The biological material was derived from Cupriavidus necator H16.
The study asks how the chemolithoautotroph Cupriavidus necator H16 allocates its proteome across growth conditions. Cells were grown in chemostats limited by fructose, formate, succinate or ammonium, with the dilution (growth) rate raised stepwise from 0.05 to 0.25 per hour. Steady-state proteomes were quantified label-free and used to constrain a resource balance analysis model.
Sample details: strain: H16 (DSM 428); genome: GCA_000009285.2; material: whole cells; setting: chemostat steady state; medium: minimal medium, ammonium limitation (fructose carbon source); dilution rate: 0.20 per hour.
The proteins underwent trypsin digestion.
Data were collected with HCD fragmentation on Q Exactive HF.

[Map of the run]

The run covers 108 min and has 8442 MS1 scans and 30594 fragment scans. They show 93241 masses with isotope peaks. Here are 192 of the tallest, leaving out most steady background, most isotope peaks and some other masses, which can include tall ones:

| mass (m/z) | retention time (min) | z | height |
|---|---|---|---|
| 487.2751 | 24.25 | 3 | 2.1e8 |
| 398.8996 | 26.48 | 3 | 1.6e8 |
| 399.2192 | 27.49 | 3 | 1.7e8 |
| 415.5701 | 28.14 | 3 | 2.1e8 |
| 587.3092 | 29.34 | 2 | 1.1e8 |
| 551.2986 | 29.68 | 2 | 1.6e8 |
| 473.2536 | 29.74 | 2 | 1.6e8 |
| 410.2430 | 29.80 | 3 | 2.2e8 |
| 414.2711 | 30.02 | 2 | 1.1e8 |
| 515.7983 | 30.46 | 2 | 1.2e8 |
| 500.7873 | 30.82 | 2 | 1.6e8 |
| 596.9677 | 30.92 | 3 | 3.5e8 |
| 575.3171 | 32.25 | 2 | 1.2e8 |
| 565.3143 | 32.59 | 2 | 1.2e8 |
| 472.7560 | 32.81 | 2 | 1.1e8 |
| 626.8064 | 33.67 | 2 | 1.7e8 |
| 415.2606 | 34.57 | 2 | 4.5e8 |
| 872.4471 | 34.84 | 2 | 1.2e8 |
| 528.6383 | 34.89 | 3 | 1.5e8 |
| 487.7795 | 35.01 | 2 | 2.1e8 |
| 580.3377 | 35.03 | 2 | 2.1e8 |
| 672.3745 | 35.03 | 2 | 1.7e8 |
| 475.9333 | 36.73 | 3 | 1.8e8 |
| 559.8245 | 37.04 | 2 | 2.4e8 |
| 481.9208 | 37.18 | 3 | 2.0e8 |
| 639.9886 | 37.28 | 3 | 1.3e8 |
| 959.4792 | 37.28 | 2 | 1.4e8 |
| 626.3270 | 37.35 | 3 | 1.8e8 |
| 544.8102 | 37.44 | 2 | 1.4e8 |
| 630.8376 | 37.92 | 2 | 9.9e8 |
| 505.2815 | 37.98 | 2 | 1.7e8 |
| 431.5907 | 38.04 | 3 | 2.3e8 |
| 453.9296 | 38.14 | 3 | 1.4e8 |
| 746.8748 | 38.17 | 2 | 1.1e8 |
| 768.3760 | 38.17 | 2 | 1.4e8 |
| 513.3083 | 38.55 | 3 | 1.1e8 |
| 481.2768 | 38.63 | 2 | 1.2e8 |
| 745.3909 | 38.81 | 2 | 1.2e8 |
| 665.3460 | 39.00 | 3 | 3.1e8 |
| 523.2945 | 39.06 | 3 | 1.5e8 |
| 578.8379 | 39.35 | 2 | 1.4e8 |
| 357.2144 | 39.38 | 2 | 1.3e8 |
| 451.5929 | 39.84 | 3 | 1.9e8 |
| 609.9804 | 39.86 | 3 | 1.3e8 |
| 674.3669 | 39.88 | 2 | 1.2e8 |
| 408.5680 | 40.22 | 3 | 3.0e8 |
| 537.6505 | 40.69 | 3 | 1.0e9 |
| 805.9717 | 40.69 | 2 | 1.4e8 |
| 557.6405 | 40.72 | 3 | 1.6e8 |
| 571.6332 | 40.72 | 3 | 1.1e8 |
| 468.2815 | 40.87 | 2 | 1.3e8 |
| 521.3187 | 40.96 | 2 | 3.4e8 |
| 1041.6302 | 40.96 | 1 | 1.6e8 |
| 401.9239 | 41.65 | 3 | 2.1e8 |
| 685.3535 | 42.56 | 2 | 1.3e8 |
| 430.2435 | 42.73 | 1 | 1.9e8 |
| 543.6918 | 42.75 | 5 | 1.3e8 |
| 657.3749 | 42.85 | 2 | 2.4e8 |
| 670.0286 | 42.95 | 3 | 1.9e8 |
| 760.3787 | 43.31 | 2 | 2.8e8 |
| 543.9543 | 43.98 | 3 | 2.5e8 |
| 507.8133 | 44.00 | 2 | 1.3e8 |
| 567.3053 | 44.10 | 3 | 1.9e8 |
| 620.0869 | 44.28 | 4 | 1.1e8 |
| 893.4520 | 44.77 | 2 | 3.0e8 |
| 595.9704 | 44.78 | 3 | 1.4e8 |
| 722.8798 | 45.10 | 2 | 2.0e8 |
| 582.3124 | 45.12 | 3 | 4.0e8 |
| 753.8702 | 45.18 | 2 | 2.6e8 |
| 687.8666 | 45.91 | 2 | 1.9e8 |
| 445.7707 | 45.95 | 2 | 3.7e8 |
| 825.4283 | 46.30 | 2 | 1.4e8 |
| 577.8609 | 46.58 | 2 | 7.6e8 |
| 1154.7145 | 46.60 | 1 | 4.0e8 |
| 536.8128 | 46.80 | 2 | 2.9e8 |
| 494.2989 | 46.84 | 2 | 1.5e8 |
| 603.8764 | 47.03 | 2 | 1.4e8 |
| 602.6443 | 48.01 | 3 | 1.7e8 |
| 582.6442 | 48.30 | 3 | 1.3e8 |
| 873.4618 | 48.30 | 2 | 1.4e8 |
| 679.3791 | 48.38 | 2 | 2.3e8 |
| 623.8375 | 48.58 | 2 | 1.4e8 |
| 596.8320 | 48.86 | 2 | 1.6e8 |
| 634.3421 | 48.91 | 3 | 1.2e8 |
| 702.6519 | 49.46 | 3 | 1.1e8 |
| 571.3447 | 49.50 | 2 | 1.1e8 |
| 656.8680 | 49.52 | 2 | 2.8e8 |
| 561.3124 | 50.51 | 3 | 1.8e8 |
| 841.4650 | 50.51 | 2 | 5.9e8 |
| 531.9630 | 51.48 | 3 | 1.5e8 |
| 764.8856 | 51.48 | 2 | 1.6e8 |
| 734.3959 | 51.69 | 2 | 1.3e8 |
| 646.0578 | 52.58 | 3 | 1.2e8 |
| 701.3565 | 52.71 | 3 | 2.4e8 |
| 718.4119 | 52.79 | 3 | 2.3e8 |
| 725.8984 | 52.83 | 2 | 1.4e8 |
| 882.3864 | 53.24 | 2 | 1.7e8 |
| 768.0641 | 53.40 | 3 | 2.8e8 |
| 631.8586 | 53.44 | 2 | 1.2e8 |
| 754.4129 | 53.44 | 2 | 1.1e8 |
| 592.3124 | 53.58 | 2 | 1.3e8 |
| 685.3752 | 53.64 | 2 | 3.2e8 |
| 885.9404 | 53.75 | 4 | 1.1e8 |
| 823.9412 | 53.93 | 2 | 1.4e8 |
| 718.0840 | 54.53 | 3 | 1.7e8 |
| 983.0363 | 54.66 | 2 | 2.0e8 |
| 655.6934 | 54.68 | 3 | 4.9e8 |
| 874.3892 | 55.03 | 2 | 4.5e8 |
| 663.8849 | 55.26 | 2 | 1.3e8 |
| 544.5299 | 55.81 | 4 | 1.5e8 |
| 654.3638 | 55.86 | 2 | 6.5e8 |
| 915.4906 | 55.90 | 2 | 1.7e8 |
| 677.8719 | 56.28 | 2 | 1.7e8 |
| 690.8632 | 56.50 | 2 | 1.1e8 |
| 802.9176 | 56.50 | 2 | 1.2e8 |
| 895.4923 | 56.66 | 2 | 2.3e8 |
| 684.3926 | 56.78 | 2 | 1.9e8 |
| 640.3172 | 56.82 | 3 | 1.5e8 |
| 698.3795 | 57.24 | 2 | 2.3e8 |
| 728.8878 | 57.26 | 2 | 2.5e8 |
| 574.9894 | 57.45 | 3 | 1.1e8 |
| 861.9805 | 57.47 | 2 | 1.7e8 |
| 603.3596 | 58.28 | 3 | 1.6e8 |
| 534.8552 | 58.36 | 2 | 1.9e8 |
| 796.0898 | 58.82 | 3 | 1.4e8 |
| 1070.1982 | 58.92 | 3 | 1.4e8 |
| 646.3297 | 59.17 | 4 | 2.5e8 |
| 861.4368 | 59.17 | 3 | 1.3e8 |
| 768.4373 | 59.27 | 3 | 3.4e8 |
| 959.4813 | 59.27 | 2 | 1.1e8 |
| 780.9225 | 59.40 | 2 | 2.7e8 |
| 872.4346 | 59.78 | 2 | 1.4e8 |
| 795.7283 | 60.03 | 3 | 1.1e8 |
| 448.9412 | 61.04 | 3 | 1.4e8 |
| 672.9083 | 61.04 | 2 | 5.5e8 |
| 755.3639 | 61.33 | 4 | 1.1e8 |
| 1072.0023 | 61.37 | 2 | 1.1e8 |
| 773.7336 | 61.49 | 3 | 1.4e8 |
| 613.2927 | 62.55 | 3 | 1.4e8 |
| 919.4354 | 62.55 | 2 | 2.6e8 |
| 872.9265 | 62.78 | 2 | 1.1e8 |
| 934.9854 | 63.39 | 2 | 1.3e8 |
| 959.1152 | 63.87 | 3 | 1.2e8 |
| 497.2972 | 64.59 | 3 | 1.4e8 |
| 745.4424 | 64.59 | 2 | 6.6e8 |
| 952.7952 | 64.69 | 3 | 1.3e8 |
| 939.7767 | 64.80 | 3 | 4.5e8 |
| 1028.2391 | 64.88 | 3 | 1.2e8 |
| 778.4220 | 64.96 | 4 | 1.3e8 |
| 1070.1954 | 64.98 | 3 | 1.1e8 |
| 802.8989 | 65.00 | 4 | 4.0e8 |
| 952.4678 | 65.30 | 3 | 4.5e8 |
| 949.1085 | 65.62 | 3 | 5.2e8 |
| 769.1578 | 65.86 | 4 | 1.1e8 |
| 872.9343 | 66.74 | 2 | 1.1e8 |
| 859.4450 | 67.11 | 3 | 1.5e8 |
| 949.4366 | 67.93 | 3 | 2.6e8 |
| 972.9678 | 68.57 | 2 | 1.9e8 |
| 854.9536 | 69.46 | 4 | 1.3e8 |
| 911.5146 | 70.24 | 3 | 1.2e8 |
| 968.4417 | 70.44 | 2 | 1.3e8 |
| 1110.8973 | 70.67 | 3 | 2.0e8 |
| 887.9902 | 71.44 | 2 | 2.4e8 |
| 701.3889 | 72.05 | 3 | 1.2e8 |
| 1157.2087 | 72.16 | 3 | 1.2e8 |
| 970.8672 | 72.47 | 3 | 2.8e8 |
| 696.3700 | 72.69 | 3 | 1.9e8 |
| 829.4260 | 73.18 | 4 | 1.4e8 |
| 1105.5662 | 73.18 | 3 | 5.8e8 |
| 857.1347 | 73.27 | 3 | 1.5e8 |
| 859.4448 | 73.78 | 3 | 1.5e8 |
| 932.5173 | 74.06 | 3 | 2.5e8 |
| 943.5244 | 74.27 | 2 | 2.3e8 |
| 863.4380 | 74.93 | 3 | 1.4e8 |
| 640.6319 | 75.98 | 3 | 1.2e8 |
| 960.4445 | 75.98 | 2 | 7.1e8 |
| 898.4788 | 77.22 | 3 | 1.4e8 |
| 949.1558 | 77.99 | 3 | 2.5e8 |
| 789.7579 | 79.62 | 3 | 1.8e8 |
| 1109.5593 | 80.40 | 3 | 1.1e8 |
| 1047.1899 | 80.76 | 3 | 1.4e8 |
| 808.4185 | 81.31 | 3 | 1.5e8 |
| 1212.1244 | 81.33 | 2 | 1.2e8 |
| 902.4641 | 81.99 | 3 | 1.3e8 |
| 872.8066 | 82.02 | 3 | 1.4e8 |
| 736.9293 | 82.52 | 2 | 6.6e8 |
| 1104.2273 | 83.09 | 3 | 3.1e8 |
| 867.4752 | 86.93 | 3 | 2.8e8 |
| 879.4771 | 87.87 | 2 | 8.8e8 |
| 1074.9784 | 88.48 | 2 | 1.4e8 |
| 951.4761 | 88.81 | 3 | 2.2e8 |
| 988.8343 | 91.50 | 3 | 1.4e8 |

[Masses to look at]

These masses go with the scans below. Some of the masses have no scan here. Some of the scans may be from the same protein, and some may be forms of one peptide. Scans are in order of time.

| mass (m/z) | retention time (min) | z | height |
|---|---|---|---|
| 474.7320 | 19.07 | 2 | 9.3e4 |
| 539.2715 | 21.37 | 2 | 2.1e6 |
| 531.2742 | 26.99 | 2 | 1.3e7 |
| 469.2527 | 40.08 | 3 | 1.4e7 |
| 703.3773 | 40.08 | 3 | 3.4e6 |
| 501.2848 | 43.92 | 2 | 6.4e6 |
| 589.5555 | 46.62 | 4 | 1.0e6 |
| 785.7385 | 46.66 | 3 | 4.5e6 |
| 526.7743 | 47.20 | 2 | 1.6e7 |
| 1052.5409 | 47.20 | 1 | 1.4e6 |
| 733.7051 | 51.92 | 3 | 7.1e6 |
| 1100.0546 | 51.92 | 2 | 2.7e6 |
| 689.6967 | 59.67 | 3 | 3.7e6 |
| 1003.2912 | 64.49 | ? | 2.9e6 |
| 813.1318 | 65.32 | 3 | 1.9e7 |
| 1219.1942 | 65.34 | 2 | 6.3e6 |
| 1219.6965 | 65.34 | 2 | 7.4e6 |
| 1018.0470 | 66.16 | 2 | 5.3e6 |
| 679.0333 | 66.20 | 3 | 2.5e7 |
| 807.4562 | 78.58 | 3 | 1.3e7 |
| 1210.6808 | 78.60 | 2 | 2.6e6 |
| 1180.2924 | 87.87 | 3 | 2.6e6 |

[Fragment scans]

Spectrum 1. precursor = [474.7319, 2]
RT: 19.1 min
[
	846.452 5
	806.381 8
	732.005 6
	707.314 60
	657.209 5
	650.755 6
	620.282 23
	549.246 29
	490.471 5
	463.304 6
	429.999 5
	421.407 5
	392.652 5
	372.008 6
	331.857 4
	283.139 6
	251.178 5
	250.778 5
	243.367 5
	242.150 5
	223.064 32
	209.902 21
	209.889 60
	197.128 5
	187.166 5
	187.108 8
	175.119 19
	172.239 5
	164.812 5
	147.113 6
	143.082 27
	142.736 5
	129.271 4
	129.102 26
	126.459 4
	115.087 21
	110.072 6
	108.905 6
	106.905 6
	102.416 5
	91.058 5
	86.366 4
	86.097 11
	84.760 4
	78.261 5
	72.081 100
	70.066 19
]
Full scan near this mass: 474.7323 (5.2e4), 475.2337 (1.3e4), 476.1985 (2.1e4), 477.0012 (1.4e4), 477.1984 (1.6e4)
Rank 1: AAVSAGMADR, secure
Source protein: 5-methyltetrahydropteroyltriglutamate--homocysteine methyltransferase (metE, Q0K0V6)
Explained peaks:
72.08 imm V
115.09 a2
143.08 b2
175.12 y1
187.11 int. VS
242.15 b3
549.25 y5
620.28 y6
707.31 y7
806.38 y8

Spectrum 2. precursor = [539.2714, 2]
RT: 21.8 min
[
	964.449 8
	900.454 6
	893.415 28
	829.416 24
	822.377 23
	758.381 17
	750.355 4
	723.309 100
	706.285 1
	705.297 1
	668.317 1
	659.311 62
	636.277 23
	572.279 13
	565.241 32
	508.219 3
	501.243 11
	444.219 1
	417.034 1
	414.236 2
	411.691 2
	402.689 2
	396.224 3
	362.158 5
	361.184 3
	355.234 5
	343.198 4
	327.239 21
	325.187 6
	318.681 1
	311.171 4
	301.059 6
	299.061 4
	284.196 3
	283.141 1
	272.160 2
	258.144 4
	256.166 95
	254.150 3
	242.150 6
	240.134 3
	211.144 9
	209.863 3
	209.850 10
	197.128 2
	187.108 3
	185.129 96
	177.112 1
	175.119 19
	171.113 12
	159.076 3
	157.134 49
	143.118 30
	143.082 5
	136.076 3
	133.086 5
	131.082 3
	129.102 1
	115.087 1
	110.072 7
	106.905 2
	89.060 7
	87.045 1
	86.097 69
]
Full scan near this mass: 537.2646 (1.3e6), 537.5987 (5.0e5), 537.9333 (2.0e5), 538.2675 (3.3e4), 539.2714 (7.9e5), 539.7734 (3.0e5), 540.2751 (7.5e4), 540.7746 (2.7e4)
Rank 1: LAAVSAGM[+15.9949]ADR, secure
Source protein: 5-methyltetrahydropteroyltriglutamate--homocysteine methyltransferase (metE, Q0K0V6)
Explained peaks:
86.10 imm L/I
115.09 int. AA-CO
131.08 int. SA-CO
143.08 int. AA
143.12 int. AV-CO
157.13 a2
159.08 int. SA
171.11 int. AV
175.12 y1
185.13 b2
187.11 int. VS
240.13 int. AVS-H2O
242.15 int. AAV
256.17 b3
258.14 int. AVS
327.24 a4
355.23 b4
361.18 y3
362.16 y7²⁺
402.69 y8-H2O²⁺
411.69 y8²⁺
444.22 y4-CH4SO
501.24 y5-CH4SO
508.22 y4
565.24 y5
572.28 y6-CH4SO
636.28 y6
659.31 y7-CH4SO
705.30 y7-H2O
706.29 y7-NH3
723.31 y7
758.38 y8-CH4SO
822.38 y8
829.42 y9-CH4SO
893.42 y9
900.45 y10-CH4SO
964.45 y10

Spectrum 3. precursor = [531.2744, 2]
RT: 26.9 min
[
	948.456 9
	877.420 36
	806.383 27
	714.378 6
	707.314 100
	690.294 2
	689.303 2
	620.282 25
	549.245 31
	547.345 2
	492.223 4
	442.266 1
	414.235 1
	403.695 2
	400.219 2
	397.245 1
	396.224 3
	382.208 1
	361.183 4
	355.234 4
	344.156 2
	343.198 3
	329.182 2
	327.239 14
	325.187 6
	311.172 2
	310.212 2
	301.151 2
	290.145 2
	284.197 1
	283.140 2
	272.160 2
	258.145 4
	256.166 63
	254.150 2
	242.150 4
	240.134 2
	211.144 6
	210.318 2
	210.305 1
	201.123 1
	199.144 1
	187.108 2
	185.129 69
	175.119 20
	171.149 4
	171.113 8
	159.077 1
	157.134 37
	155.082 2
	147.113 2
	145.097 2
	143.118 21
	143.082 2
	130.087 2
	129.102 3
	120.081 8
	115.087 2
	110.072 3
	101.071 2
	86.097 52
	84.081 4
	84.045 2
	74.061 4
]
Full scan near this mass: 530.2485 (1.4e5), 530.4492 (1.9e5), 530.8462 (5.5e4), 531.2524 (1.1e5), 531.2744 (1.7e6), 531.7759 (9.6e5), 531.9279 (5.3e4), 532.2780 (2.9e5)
Compared with scan 2, the neutral mass is about 15.99 Da lighter. Recurring here: scan 2's b2, b3, b4, y1 and y3. Moved by the same mass: that scan's y4 to 492.22, y5 to 549.25, y6 to 620.28, y7 to 707.31, y8 to 806.38.
Rank 1: LAAVSAGMADR, secure
Source protein: 5-methyltetrahydropteroyltriglutamate--homocysteine methyltransferase (metE, Q0K0V6)
Explained peaks:
86.10 imm L/I
115.09 int. AA-CO
143.08 int. AA
143.12 int. AV-CO
157.13 a2
159.08 int. SA
171.11 int. AV
175.12 y1
185.13 b2
187.11 int. VS
240.13 int. AVS-H2O
242.15 int. AAV
256.17 b3
258.15 int. AVS
290.15 y2
327.24 a4
329.18 int. AAVS
344.16 y3-NH3
355.23 b4
361.18 y3
403.70 y8²⁺
442.27 b5
492.22 y4
549.25 y5
620.28 y6
689.30 y7-H2O
690.29 y7-NH3
707.31 y7
806.38 y8
877.42 y9
948.46 y10

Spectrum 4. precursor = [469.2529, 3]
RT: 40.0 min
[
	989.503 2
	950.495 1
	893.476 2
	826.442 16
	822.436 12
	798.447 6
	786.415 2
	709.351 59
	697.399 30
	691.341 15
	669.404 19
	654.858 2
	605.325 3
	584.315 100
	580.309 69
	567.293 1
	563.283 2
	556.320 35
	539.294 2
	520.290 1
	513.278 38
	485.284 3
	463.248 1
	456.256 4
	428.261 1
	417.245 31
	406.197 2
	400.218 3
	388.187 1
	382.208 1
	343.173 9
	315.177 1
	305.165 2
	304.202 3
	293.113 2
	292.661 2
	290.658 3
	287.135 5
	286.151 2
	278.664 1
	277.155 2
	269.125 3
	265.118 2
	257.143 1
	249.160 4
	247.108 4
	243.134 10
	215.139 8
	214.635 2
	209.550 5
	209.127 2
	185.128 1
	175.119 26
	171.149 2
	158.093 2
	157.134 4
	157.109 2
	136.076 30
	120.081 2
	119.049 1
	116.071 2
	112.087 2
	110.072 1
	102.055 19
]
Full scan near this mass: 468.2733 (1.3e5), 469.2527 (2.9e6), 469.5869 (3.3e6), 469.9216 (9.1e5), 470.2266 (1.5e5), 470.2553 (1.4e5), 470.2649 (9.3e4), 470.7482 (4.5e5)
Rank 1: RGEIGALEYLER, secure
Source protein: 5-methyltetrahydropteroyltriglutamate--homocysteine methyltransferase (metE, Q0K0V6)
Explained peaks:
102.06 imm E
112.09 imm R-NH3
136.08 imm Y
157.11 y1-H2O
157.13 int. AL-CO
158.09 y1-NH3
175.12 y1
185.13 int. AL
209.13 y3²⁺
215.14 int. EI-CO
243.13 int. EI
249.16 int. YL-CO
257.14 b5²⁺
265.12 int. EY-CO
277.16 int. YL
286.15 y2-H2O
287.14 y2-NH3
290.66 y4²⁺
292.66 b6²⁺
293.11 int. EY
315.18 a3
343.17 b3
388.19 int. LEY-H2O
400.22 y3-NH3
406.20 int. LEY
417.25 y3
428.26 a4
456.26 b4
463.25 parent-H2O³⁺
485.28 a5
513.28 b5
556.32 a6
563.28 y4-NH3
567.29 b6-NH3
580.31 y4
584.32 b6
669.40 a7
691.34 y5-H2O
697.40 b7
709.35 y5
798.45 a8
822.44 y6
826.44 b8
893.48 y7
950.50 y8
989.50 b9

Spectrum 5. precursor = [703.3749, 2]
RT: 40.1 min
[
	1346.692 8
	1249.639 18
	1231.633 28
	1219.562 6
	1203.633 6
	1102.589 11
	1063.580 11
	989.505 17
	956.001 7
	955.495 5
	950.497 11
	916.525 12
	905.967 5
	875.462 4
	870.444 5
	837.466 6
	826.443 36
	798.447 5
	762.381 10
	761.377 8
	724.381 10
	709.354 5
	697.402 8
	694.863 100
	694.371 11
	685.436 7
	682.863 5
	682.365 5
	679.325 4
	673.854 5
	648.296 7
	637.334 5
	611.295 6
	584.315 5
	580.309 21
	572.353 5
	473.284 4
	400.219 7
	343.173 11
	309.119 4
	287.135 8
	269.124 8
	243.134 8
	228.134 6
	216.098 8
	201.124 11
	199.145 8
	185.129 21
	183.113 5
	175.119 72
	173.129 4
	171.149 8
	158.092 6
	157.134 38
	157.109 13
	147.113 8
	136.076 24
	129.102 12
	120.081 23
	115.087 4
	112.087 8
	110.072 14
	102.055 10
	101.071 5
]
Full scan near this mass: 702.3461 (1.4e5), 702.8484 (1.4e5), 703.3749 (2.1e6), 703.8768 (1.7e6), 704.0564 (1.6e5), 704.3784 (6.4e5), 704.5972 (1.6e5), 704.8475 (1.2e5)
The same neutral mass as scan 4, in a different charge state and at about the same time. Recurring here: scan 4's b6, b7, b8, b9, y1, y4, y5 and y8.
Rank 1: RGEIGALEYLER, secure
Source protein: 5-methyltetrahydropteroyltriglutamate--homocysteine methyltransferase (metE, Q0K0V6)
Explained peaks:
102.06 imm E
112.09 imm R-NH3
136.08 imm Y
157.11 y1-H2O
157.13 int. AL-CO
158.09 y1-NH3
175.12 y1
185.13 int. AL
243.13 int. EI
287.14 y2-NH3
343.17 b3
400.22 y3-NH3
580.31 y4
584.32 b6
694.37 parent-H2O²⁺
694.86 parent-NH3²⁺
697.40 b7
709.35 y5
798.45 a8
826.44 b8
875.46 y7-H2O
950.50 y8
989.51 b9
1063.58 y9
1102.59 b10
1203.63 a11
1231.63 b11
1249.64 y11

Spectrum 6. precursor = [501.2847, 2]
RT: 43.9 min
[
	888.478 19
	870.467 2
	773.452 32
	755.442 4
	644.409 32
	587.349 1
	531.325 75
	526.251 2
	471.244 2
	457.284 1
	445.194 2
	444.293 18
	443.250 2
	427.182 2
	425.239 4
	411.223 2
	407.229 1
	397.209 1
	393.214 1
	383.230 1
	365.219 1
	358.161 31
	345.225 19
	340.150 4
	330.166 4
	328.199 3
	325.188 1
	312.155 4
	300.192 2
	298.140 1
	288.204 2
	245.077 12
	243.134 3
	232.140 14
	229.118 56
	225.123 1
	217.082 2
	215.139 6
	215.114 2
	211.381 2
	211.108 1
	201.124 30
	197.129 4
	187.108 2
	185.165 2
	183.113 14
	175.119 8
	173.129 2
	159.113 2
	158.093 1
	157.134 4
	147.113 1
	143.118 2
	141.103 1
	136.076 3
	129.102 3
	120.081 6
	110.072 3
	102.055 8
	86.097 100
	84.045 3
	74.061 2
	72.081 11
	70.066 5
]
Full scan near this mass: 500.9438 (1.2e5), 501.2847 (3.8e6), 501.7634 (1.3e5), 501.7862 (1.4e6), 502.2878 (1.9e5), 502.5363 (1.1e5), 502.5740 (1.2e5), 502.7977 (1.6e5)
Rank 1: LDELSVLGR, secure
Source protein: 5-methyltetrahydropteroyltriglutamate--homocysteine methyltransferase (metE, Q0K0V6)
Explained peaks:
72.08 imm V
84.05 imm E-H2O
86.10 imm L/I
102.06 imm E
158.09 y1-NH3
159.11 int. SV-CO
175.12 y1
187.11 int. SV
201.12 a2
211.11 b2-H2O
215.11 y2-NH3
215.14 int. EL-CO
217.08 int. DE-CO
225.12 int. EL-H2O
229.12 b2
232.14 y2
243.13 int. EL
245.08 int. DE
300.19 int. LSV
328.20 y3-NH3
330.17 a3
340.15 b3-H2O
345.23 y3
358.16 b3
443.25 a4
444.29 y4
445.19 int. DELS
471.24 b4
531.33 y5
644.41 y6
755.44 y7-H2O
773.45 y7
870.47 y8-H2O
888.48 y8

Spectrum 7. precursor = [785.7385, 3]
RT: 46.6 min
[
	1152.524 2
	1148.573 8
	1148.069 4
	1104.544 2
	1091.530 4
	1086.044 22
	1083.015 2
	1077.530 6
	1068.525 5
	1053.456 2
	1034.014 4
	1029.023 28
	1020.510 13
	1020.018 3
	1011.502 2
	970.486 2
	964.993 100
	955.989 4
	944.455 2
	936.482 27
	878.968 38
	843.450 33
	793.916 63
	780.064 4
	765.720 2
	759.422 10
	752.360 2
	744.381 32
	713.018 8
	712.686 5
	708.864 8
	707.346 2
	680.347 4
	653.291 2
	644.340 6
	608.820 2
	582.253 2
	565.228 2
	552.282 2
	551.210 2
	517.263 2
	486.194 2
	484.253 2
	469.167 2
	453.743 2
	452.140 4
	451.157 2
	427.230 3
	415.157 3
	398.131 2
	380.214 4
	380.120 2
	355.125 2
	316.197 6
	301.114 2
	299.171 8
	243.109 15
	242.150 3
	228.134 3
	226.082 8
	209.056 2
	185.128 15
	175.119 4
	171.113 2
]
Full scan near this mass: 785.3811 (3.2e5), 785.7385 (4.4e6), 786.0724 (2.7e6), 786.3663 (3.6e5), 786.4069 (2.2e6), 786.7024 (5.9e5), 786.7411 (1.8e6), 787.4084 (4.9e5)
Rank 1: ALNQGDAVVAEALAASDAAQASRR, secure
Source protein: 5-methyltetrahydropteroyltriglutamate--homocysteine methyltransferase (metE, Q0K0V6)
Explained peaks:
171.11 int. AV
175.12 y1
185.13 b2
228.13 int. LN
243.11 int. NQ
299.17 b3
301.11 int. QGD
380.21 y7²⁺
415.16 int. NQGD
427.23 b4
484.25 b5
552.28 y11²⁺
582.25 b6-NH3
608.82 y12²⁺
644.34 y13²⁺
653.29 b7-NH3
708.86 y14²⁺
744.38 y15²⁺
752.36 b8-NH3
759.42 y7
780.06 parent-NH3³⁺
793.92 y16²⁺
843.45 y17²⁺
878.97 y18²⁺
936.48 y19²⁺
944.46 y9-NH3
955.99 y20-H2O²⁺
964.99 y20²⁺
1020.02 y21-H2O²⁺
1020.51 y21-NH3²⁺
1029.02 y21²⁺
1068.53 b11
1077.53 y22-NH3²⁺
1086.04 y22²⁺

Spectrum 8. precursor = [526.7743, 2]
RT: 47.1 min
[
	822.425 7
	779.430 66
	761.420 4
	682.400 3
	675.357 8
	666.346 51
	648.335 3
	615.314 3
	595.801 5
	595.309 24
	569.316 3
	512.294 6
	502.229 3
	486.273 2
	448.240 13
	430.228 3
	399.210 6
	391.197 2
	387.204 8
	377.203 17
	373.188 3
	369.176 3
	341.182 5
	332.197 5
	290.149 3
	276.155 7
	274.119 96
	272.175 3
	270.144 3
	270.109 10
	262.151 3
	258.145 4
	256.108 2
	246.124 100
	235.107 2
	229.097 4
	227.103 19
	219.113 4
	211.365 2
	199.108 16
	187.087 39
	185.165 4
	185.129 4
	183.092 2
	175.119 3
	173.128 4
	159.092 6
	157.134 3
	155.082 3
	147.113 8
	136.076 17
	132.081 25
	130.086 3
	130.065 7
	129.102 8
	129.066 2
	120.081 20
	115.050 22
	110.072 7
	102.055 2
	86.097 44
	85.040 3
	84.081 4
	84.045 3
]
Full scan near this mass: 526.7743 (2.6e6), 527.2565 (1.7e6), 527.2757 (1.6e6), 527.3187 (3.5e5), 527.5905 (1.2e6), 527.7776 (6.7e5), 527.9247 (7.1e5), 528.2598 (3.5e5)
Rank 1: SWLAFATEK, secure
Source protein: 5-methyltetrahydropteroyltriglutamate--homocysteine methyltransferase (metE, Q0K0V6)
Explained peaks:
84.05 imm E-H2O
84.08 imm K-NH3
86.10 imm L/I
102.06 imm E
120.08 imm F
129.10 y1-H2O
130.09 y1-NH3
147.11 y1
157.13 int. LA-CO
159.09 imm W
185.13 int. LA
219.11 int. AF
246.12 a2
256.11 b2-H2O
258.15 y2-H2O
274.12 b2
276.16 y2
290.15 int. AFA
332.20 int. LAF
377.20 y3
387.20 b3
391.20 int. AFAT
430.23 y4-H2O
448.24 y4
595.31 y5
648.34 y6-H2O
666.35 y6
761.42 y7-H2O
779.43 y7

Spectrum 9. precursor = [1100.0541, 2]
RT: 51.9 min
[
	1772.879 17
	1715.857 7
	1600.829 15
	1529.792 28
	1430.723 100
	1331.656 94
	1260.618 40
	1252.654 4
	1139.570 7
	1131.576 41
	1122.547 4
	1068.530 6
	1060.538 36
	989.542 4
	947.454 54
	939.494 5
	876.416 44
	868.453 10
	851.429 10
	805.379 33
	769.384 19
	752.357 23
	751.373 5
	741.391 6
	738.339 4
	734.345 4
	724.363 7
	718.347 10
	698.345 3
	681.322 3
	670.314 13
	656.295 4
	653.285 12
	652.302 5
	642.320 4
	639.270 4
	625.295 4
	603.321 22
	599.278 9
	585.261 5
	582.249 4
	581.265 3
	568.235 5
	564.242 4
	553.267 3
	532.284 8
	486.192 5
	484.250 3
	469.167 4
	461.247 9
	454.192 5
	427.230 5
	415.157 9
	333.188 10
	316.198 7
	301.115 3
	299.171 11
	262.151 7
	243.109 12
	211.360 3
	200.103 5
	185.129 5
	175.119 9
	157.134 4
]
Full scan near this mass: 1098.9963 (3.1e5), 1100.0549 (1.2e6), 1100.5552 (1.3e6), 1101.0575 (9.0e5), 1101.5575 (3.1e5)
Relative to scan 7, this peptide measures about 156.10 Da lighter. The peaks in common include that scan's b2, b3, b4, b5, b11 and y1. Moved by the same mass: scan 7's y7 to 603.32 (y6 here).
Rank 1: ALNQGDAVVAEALAASDAAQASR, secure
Source protein: 5-methyltetrahydropteroyltriglutamate--homocysteine methyltransferase (metE, Q0K0V6)
Explained peaks:
157.13 a2
175.12 y1
185.13 b2
200.10 int. AQ
243.11 int. NQ
262.15 y2
299.17 b3
301.12 int. QGD
333.19 y3
415.16 int. NQGD
427.23 b4
461.25 y4
484.25 b5
532.28 y5
581.27 b6-H2O
582.25 b6-NH3
599.28 b6
603.32 y6
642.32 a7
652.30 b7-H2O
653.29 b7-NH3
670.31 b7
718.35 y7
741.39 a8
751.37 b8-H2O
752.36 b8-NH3
769.38 b8
805.38 y8
851.43 b9-NH3
868.45 b9
876.42 y9
939.49 b10
947.45 y10
1060.54 y11
1068.53 b11
1122.55 b12-NH3
1131.58 y12
1139.57 b12
1252.65 b13
1260.62 y13
1331.66 y14
1430.72 y15
1529.79 y16
1600.83 y17
1715.86 y18
1772.88 y19

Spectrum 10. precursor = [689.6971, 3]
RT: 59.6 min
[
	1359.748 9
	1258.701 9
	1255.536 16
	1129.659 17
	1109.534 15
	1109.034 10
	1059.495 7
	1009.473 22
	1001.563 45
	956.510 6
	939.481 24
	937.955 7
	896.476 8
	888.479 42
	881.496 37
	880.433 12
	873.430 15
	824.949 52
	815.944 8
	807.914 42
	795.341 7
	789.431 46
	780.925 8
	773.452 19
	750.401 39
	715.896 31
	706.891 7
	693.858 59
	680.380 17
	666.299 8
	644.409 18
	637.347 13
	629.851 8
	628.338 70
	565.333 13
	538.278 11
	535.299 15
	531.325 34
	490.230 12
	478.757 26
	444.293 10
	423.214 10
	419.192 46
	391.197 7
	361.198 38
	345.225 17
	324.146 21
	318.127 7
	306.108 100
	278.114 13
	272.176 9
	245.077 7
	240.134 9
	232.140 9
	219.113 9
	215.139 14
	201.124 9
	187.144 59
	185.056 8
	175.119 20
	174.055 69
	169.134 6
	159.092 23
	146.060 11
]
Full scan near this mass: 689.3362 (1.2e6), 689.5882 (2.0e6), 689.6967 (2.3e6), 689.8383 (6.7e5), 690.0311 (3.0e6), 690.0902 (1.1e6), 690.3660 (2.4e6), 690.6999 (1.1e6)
Against scan 6, the neutral mass is about 1065.51 Da heavier. Shared peaks include scan 6's y1, y2, y3, y4, y5, y6, y7 and y8.
Rank 1: SW[+31.9898]LAFATEKLDELSVLGR, probable
Source protein: 5-methyltetrahydropteroyltriglutamate--homocysteine methyltransferase (metE, Q0K0V6)
Explained peaks:
159.09 imm W
175.12 y1
201.12 int. LS
219.11 int. AF
232.14 y2
245.08 int. DE
278.11 a2
306.11 b2
345.23 y3
391.20 a3
419.19 b3
444.29 y4
490.23 b4
531.33 y5
565.33 y10²⁺
629.85 y11²⁺
644.41 y6
680.38 y12²⁺
706.89 y13-H2O²⁺
715.90 y13²⁺
773.45 y7
789.43 y14²⁺
815.94 y15-H2O²⁺
824.95 y15²⁺
881.50 y16²⁺
888.48 y8
1001.56 y9
1129.66 y10
1258.70 y11
1359.75 y12

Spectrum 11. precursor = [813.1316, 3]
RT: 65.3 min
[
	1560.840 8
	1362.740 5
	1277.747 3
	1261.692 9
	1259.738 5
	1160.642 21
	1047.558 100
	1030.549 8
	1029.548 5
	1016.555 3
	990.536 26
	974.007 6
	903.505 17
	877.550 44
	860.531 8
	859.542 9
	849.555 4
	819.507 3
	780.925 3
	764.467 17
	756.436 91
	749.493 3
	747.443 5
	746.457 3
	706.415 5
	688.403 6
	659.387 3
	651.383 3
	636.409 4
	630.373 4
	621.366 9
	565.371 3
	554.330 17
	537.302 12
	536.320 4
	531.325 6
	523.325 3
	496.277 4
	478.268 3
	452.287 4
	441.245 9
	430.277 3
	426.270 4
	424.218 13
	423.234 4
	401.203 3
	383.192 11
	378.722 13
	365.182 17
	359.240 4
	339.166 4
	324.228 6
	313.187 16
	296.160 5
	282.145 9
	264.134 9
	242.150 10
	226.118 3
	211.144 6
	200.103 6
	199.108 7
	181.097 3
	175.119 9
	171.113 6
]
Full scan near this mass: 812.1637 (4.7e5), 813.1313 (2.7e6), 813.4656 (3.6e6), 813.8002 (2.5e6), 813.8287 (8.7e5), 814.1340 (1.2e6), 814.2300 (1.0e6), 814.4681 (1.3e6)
Rank 1: QALQLPLLPTTTIGSFPQTAAIR, secure
Source protein: 5-methyltetrahydropteroyltriglutamate--homocysteine methyltransferase (metE, Q0K0V6)
Explained peaks:
171.11 int. IG
175.12 y1
181.10 int. PT-H2O
199.11 int. PT
200.10 b2
211.14 int. LP
226.12 int. PQ
242.15 int. LQ
296.16 b3-NH3
313.19 b3
324.23 int. LPL
359.24 y3
378.72 y7²⁺
401.20 int. PTTT
423.23 b4-H2O
424.22 b4-NH3
426.27 int. ALQL
430.28 y4
441.25 b4
452.29 int. LQLP
531.33 y5
536.32 b5-H2O
537.30 b5-NH3
554.33 b5
651.38 b6
659.39 y6
746.46 b7-H2O
747.44 b7-NH3
756.44 y7
764.47 b7
780.93 y15²⁺
849.56 a8
859.54 b8-H2O
860.53 b8-NH3
877.55 b8
903.51 y8
990.54 y9
1029.55 y10-H2O
1047.56 y10
1160.64 y11
1259.74 b12-H2O
1261.69 y12
1277.75 b12
1362.74 y13
1560.84 y15

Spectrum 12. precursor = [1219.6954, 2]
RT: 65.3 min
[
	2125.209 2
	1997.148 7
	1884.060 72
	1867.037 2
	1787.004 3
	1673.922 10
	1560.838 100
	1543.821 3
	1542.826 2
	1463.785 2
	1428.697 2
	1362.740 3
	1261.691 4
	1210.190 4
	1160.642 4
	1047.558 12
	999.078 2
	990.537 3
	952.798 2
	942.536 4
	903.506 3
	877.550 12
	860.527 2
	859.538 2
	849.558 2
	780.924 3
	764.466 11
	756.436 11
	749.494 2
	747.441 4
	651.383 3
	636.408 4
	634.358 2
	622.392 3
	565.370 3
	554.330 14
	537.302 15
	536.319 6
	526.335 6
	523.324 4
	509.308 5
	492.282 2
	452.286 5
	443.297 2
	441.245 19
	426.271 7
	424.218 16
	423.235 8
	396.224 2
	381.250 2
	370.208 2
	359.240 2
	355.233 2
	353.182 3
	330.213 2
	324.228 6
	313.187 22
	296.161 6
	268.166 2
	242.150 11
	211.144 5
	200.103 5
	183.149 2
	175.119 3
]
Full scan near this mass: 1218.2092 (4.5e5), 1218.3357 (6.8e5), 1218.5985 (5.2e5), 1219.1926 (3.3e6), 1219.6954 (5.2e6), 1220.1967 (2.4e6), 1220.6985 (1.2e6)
Rank 1: QALQLPLLPTTTIGSFPQTAAIR isolated at M+1, secure
Source protein: 5-methyltetrahydropteroyltriglutamate--homocysteine methyltransferase (metE, Q0K0V6)
Explained peaks:
175.12 y1
183.15 int. LP-CO
200.10 b2
211.14 int. LP
242.15 int. LQ
296.16 b3-NH3
313.19 b3
324.23 int. LPL
355.23 int. LQL
359.24 y3
423.24 b4-H2O
424.22 b4-NH3
426.27 int. ALQL
441.25 b4
452.29 int. LQLP
526.34 a5
536.32 b5-H2O
537.30 b5-NH3
554.33 b5
634.36 b6-NH3
651.38 b6
747.44 b7-NH3
756.44 y7
764.47 b7
780.92 y15²⁺
849.56 a8
859.54 b8-H2O
860.53 b8-NH3
877.55 b8
903.51 y8
942.54 y18²⁺
990.54 y9
999.08 y19²⁺
1047.56 y10
1160.64 y11
1210.19 parent-H2O²⁺
1261.69 y12
1362.74 y13
1463.79 y14
1542.83 y15-H2O
1543.82 y15-NH3
1560.84 y15
1673.92 y16
1787.00 y17
1867.04 y18-NH3
1884.06 y18
1997.15 y19
2125.21 y20

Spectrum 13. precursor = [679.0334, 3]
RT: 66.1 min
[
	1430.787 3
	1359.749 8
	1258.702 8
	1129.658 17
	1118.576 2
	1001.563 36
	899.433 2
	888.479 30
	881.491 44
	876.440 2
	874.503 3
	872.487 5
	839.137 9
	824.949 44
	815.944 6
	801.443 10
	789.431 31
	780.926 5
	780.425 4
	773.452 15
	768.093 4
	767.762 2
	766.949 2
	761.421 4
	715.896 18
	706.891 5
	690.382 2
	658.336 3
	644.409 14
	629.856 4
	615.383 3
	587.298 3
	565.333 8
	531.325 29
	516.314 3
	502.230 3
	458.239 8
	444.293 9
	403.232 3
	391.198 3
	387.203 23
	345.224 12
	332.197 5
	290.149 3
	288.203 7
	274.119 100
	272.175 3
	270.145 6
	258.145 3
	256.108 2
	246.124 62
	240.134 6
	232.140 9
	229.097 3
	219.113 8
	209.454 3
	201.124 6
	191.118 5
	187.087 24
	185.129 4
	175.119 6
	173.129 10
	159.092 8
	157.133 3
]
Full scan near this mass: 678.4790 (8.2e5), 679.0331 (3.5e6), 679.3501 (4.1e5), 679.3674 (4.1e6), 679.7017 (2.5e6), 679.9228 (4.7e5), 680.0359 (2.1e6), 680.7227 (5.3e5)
Against scan 10, this peptide measures about 31.99 Da lighter. Recurring here: that scan's y10²⁺, y11, y11²⁺, y12, y13²⁺, y14²⁺, y15²⁺ and y16²⁺. Shifted by that mass: that scan's b2 to 274.12, b3 to 387.20, b4 to 458.24.
Rank 1: SWLAFATEKLDELSVLGR, secure
Source protein: 5-methyltetrahydropteroyltriglutamate--homocysteine methyltransferase (metE, Q0K0V6)
Explained peaks:
157.13 int. LA-CO
159.09 imm W
173.13 int. LS-CO
175.12 y1
185.13 int. LA
191.12 int. AF-CO
201.12 int. LS
219.11 int. AF
232.14 y2
240.13 int. EK-H2O
246.12 a2
256.11 b2-H2O
258.15 int. EK
274.12 b2
290.15 int. AFA
332.20 int. LAF
345.22 y3
387.20 b3
391.20 int. AFAT
403.23 int. LAFA
444.29 y4
458.24 b4
531.33 y5
565.33 y10²⁺
587.30 b5-H2O
629.86 y11²⁺
644.41 y6
658.34 b6-H2O
706.89 y13-H2O²⁺
715.90 y13²⁺
773.45 y7
780.43 y14-H2O²⁺
780.93 y14-H2O²⁺+i
789.43 y14²⁺
815.94 y15-H2O²⁺
824.95 y15²⁺
872.49 y16-H2O²⁺
881.49 y16²⁺
888.48 y8
1001.56 y9
1129.66 y10
1258.70 y11
1359.75 y12
1430.79 y13

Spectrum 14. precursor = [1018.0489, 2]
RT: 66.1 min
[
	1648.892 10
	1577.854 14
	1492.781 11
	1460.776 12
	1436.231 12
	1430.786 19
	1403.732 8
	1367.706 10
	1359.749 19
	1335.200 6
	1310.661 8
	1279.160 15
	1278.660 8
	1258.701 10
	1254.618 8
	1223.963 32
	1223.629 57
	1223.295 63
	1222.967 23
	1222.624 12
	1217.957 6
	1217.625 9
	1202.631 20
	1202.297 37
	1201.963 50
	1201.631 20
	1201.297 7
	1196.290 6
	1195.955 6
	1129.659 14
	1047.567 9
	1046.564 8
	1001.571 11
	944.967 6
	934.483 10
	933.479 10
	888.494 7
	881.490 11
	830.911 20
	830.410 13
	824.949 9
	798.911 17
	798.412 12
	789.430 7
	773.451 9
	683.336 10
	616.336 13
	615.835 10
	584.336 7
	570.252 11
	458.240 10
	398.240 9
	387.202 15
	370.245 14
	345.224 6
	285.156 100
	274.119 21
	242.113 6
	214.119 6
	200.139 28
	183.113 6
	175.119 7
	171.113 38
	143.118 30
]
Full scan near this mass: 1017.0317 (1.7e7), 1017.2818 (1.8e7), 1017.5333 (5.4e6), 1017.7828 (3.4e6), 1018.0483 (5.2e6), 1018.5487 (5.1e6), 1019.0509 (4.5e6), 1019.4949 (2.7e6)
Same neutral mass as scan 13, at another charge and at about the same time. Recurring here: scan 13's y9, y10, y11, y12, y13, y14²⁺, y15²⁺ and y16²⁺.
Rank 1: SWLAFATEKLDELSVLGR, secure
Source protein: 5-methyltetrahydropteroyltriglutamate--homocysteine methyltransferase (metE, Q0K0V6)
Explained peaks:
175.12 y1
274.12 b2
345.22 y3
387.20 b3
458.24 b4
773.45 y7
789.43 y14²⁺
824.95 y15²⁺
881.49 y16²⁺
1001.57 y9
1129.66 y10
1258.70 y11
1359.75 y12
1430.79 y13
1577.85 y14
1648.89 y15

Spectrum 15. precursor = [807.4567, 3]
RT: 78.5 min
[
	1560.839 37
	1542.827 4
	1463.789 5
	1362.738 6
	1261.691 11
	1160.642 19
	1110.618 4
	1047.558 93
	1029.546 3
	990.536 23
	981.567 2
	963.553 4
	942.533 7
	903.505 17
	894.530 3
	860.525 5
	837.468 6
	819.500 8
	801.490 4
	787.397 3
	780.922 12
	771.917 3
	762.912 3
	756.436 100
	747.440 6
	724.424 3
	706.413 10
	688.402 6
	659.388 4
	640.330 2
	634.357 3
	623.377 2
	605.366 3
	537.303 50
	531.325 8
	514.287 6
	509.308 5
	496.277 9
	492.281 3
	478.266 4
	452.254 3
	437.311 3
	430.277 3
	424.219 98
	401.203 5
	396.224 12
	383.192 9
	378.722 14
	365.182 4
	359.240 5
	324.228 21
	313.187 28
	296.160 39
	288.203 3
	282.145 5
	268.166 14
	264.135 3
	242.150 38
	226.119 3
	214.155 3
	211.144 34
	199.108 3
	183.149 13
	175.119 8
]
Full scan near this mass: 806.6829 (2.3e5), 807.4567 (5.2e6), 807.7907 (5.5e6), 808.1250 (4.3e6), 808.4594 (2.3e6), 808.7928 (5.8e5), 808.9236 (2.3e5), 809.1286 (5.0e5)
Against scan 11, this peptide measures about 17.02 Da lighter. Shared peaks include that scan's y8, y9, y10, y11, y12, y13, y15 and y15²⁺. Moved by the same mass: that scan's b3 to 296.16, b4 to 424.22, b5 to 537.30, b6 to 634.36, b7 to 747.44.
Rank 1: [-17.0265]-QALQLPLLPTTTIGSFPQTAAIR, secure
Source protein: 5-methyltetrahydropteroyltriglutamate--homocysteine methyltransferase (metE, Q0K0V6)
Explained peaks:
175.12 y1
183.15 int. LP-CO
199.11 int. PT
211.14 int. LP
214.16 int. LQ-CO
226.12 int. PQ
242.15 int. LQ
268.17 a3
288.20 y2
296.16 b3
313.19 int. ALQ
324.23 int. LPL
359.24 y3
378.72 y7²⁺
396.22 a4
401.20 int. PTTT
424.22 b4
430.28 y4
437.31 int. LPLL
452.25 y8²⁺
509.31 a5
514.29 int. PTTTI
531.33 y5
537.30 b5
623.38 int. PLLPTT
634.36 b6
659.39 y6
747.44 b7
756.44 y7
771.92 y15-H2O²⁺
780.92 y15²⁺
837.47 y16²⁺
860.53 b8
903.51 y8
942.53 y18²⁺
990.54 y9
1029.55 y10-H2O
1047.56 y10
1160.64 y11
1261.69 y12
1362.74 y13
1463.79 y14
1542.83 y15-H2O
1560.84 y15

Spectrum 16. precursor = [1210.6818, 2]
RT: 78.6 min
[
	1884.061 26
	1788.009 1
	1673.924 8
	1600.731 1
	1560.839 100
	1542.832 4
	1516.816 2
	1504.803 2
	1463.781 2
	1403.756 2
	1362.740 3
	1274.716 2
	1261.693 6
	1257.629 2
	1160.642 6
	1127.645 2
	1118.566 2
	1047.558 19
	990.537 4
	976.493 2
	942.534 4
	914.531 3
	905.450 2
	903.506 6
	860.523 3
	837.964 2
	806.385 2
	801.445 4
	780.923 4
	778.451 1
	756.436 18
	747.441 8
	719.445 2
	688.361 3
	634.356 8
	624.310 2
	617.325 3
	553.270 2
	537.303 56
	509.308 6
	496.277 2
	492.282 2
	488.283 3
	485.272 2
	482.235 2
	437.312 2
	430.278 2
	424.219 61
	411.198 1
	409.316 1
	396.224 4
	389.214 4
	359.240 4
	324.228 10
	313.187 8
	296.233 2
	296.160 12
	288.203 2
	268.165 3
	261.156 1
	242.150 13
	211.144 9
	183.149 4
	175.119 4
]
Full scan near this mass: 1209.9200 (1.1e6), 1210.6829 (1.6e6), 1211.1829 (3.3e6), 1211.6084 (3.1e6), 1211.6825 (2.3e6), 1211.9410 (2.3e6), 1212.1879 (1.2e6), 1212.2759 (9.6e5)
The same neutral mass as scan 15, at another charge and at about the same time. Recurring here: that scan's y10, y11, y12, y13, y14, y15, y15²⁺ and y18²⁺.
Rank 1: [-17.0265]-QALQLPLLPTTTIGSFPQTAAIR, secure
Source protein: 5-methyltetrahydropteroyltriglutamate--homocysteine methyltransferase (metE, Q0K0V6)
Explained peaks:
175.12 y1
183.15 int. LP-CO
211.14 int. LP
242.15 int. LQ
268.17 a3
288.20 y2
296.16 b3
313.19 int. ALQ
324.23 int. LPL
359.24 y3
396.22 a4
424.22 b4
430.28 y4
437.31 int. LPLL
509.31 a5
537.30 b5
617.33 b6-NH3
634.36 b6
719.45 a7
747.44 b7
756.44 y7
780.92 y15²⁺
860.52 b8
903.51 y8
942.53 y18²⁺
990.54 y9
1047.56 y10
1160.64 y11
1261.69 y12
1362.74 y13
1463.78 y14
1542.83 y15-H2O
1560.84 y15
1673.92 y16
1884.06 y18

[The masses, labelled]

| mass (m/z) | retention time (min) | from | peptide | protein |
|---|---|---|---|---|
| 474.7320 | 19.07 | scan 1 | AAVSAGMADR | metE |
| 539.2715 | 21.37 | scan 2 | LAAVSAGM[+15.9949]ADR | metE |
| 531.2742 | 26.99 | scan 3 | LAAVSAGMADR | metE |
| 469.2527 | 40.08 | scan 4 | RGEIGALEYLER | metE |
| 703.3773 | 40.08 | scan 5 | RGEIGALEYLER | metE |
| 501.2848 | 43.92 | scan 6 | LDELSVLGR | metE |
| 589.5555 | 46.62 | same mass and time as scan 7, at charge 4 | ALNQGDAVVAEALAASDAAQASRR | metE |
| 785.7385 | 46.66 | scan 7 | ALNQGDAVVAEALAASDAAQASRR | metE |
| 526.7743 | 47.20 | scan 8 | SWLAFATEK | metE |
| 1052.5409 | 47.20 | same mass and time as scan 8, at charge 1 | SWLAFATEK | metE |
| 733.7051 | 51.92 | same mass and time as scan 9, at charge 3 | ALNQGDAVVAEALAASDAAQASR | metE |
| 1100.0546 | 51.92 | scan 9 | ALNQGDAVVAEALAASDAAQASR | metE |
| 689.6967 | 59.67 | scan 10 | SW[+31.9898]LAFATEKLDELSVLGR | metE |
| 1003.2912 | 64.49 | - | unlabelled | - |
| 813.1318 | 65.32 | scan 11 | QALQLPLLPTTTIGSFPQTAAIR | metE |
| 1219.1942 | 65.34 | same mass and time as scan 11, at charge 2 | QALQLPLLPTTTIGSFPQTAAIR | metE |
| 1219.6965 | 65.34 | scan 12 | QALQLPLLPTTTIGSFPQTAAIR isolated at M+1 | metE |
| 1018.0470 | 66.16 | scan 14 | SWLAFATEKLDELSVLGR | metE |
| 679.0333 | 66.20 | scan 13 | SWLAFATEKLDELSVLGR | metE |
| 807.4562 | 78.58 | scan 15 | [-17.0265]-QALQLPLLPTTTIGSFPQTAAIR | metE |
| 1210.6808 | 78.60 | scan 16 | [-17.0265]-QALQLPLLPTTTIGSFPQTAAIR | metE |
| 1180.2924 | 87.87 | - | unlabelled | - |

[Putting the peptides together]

- Scans 1, 2, 3, 4, 5, 6, 7, 8, 9, 10, 11, 12, 13, 14, 15 and 16: 9 peptides of 5-methyltetrahydropteroyltriglutamate--homocysteine methyltransferase (metE, Q0K0V6). These scans cover residues 342-383, 397-407, 420-442 and 450-461 of its 792 residues.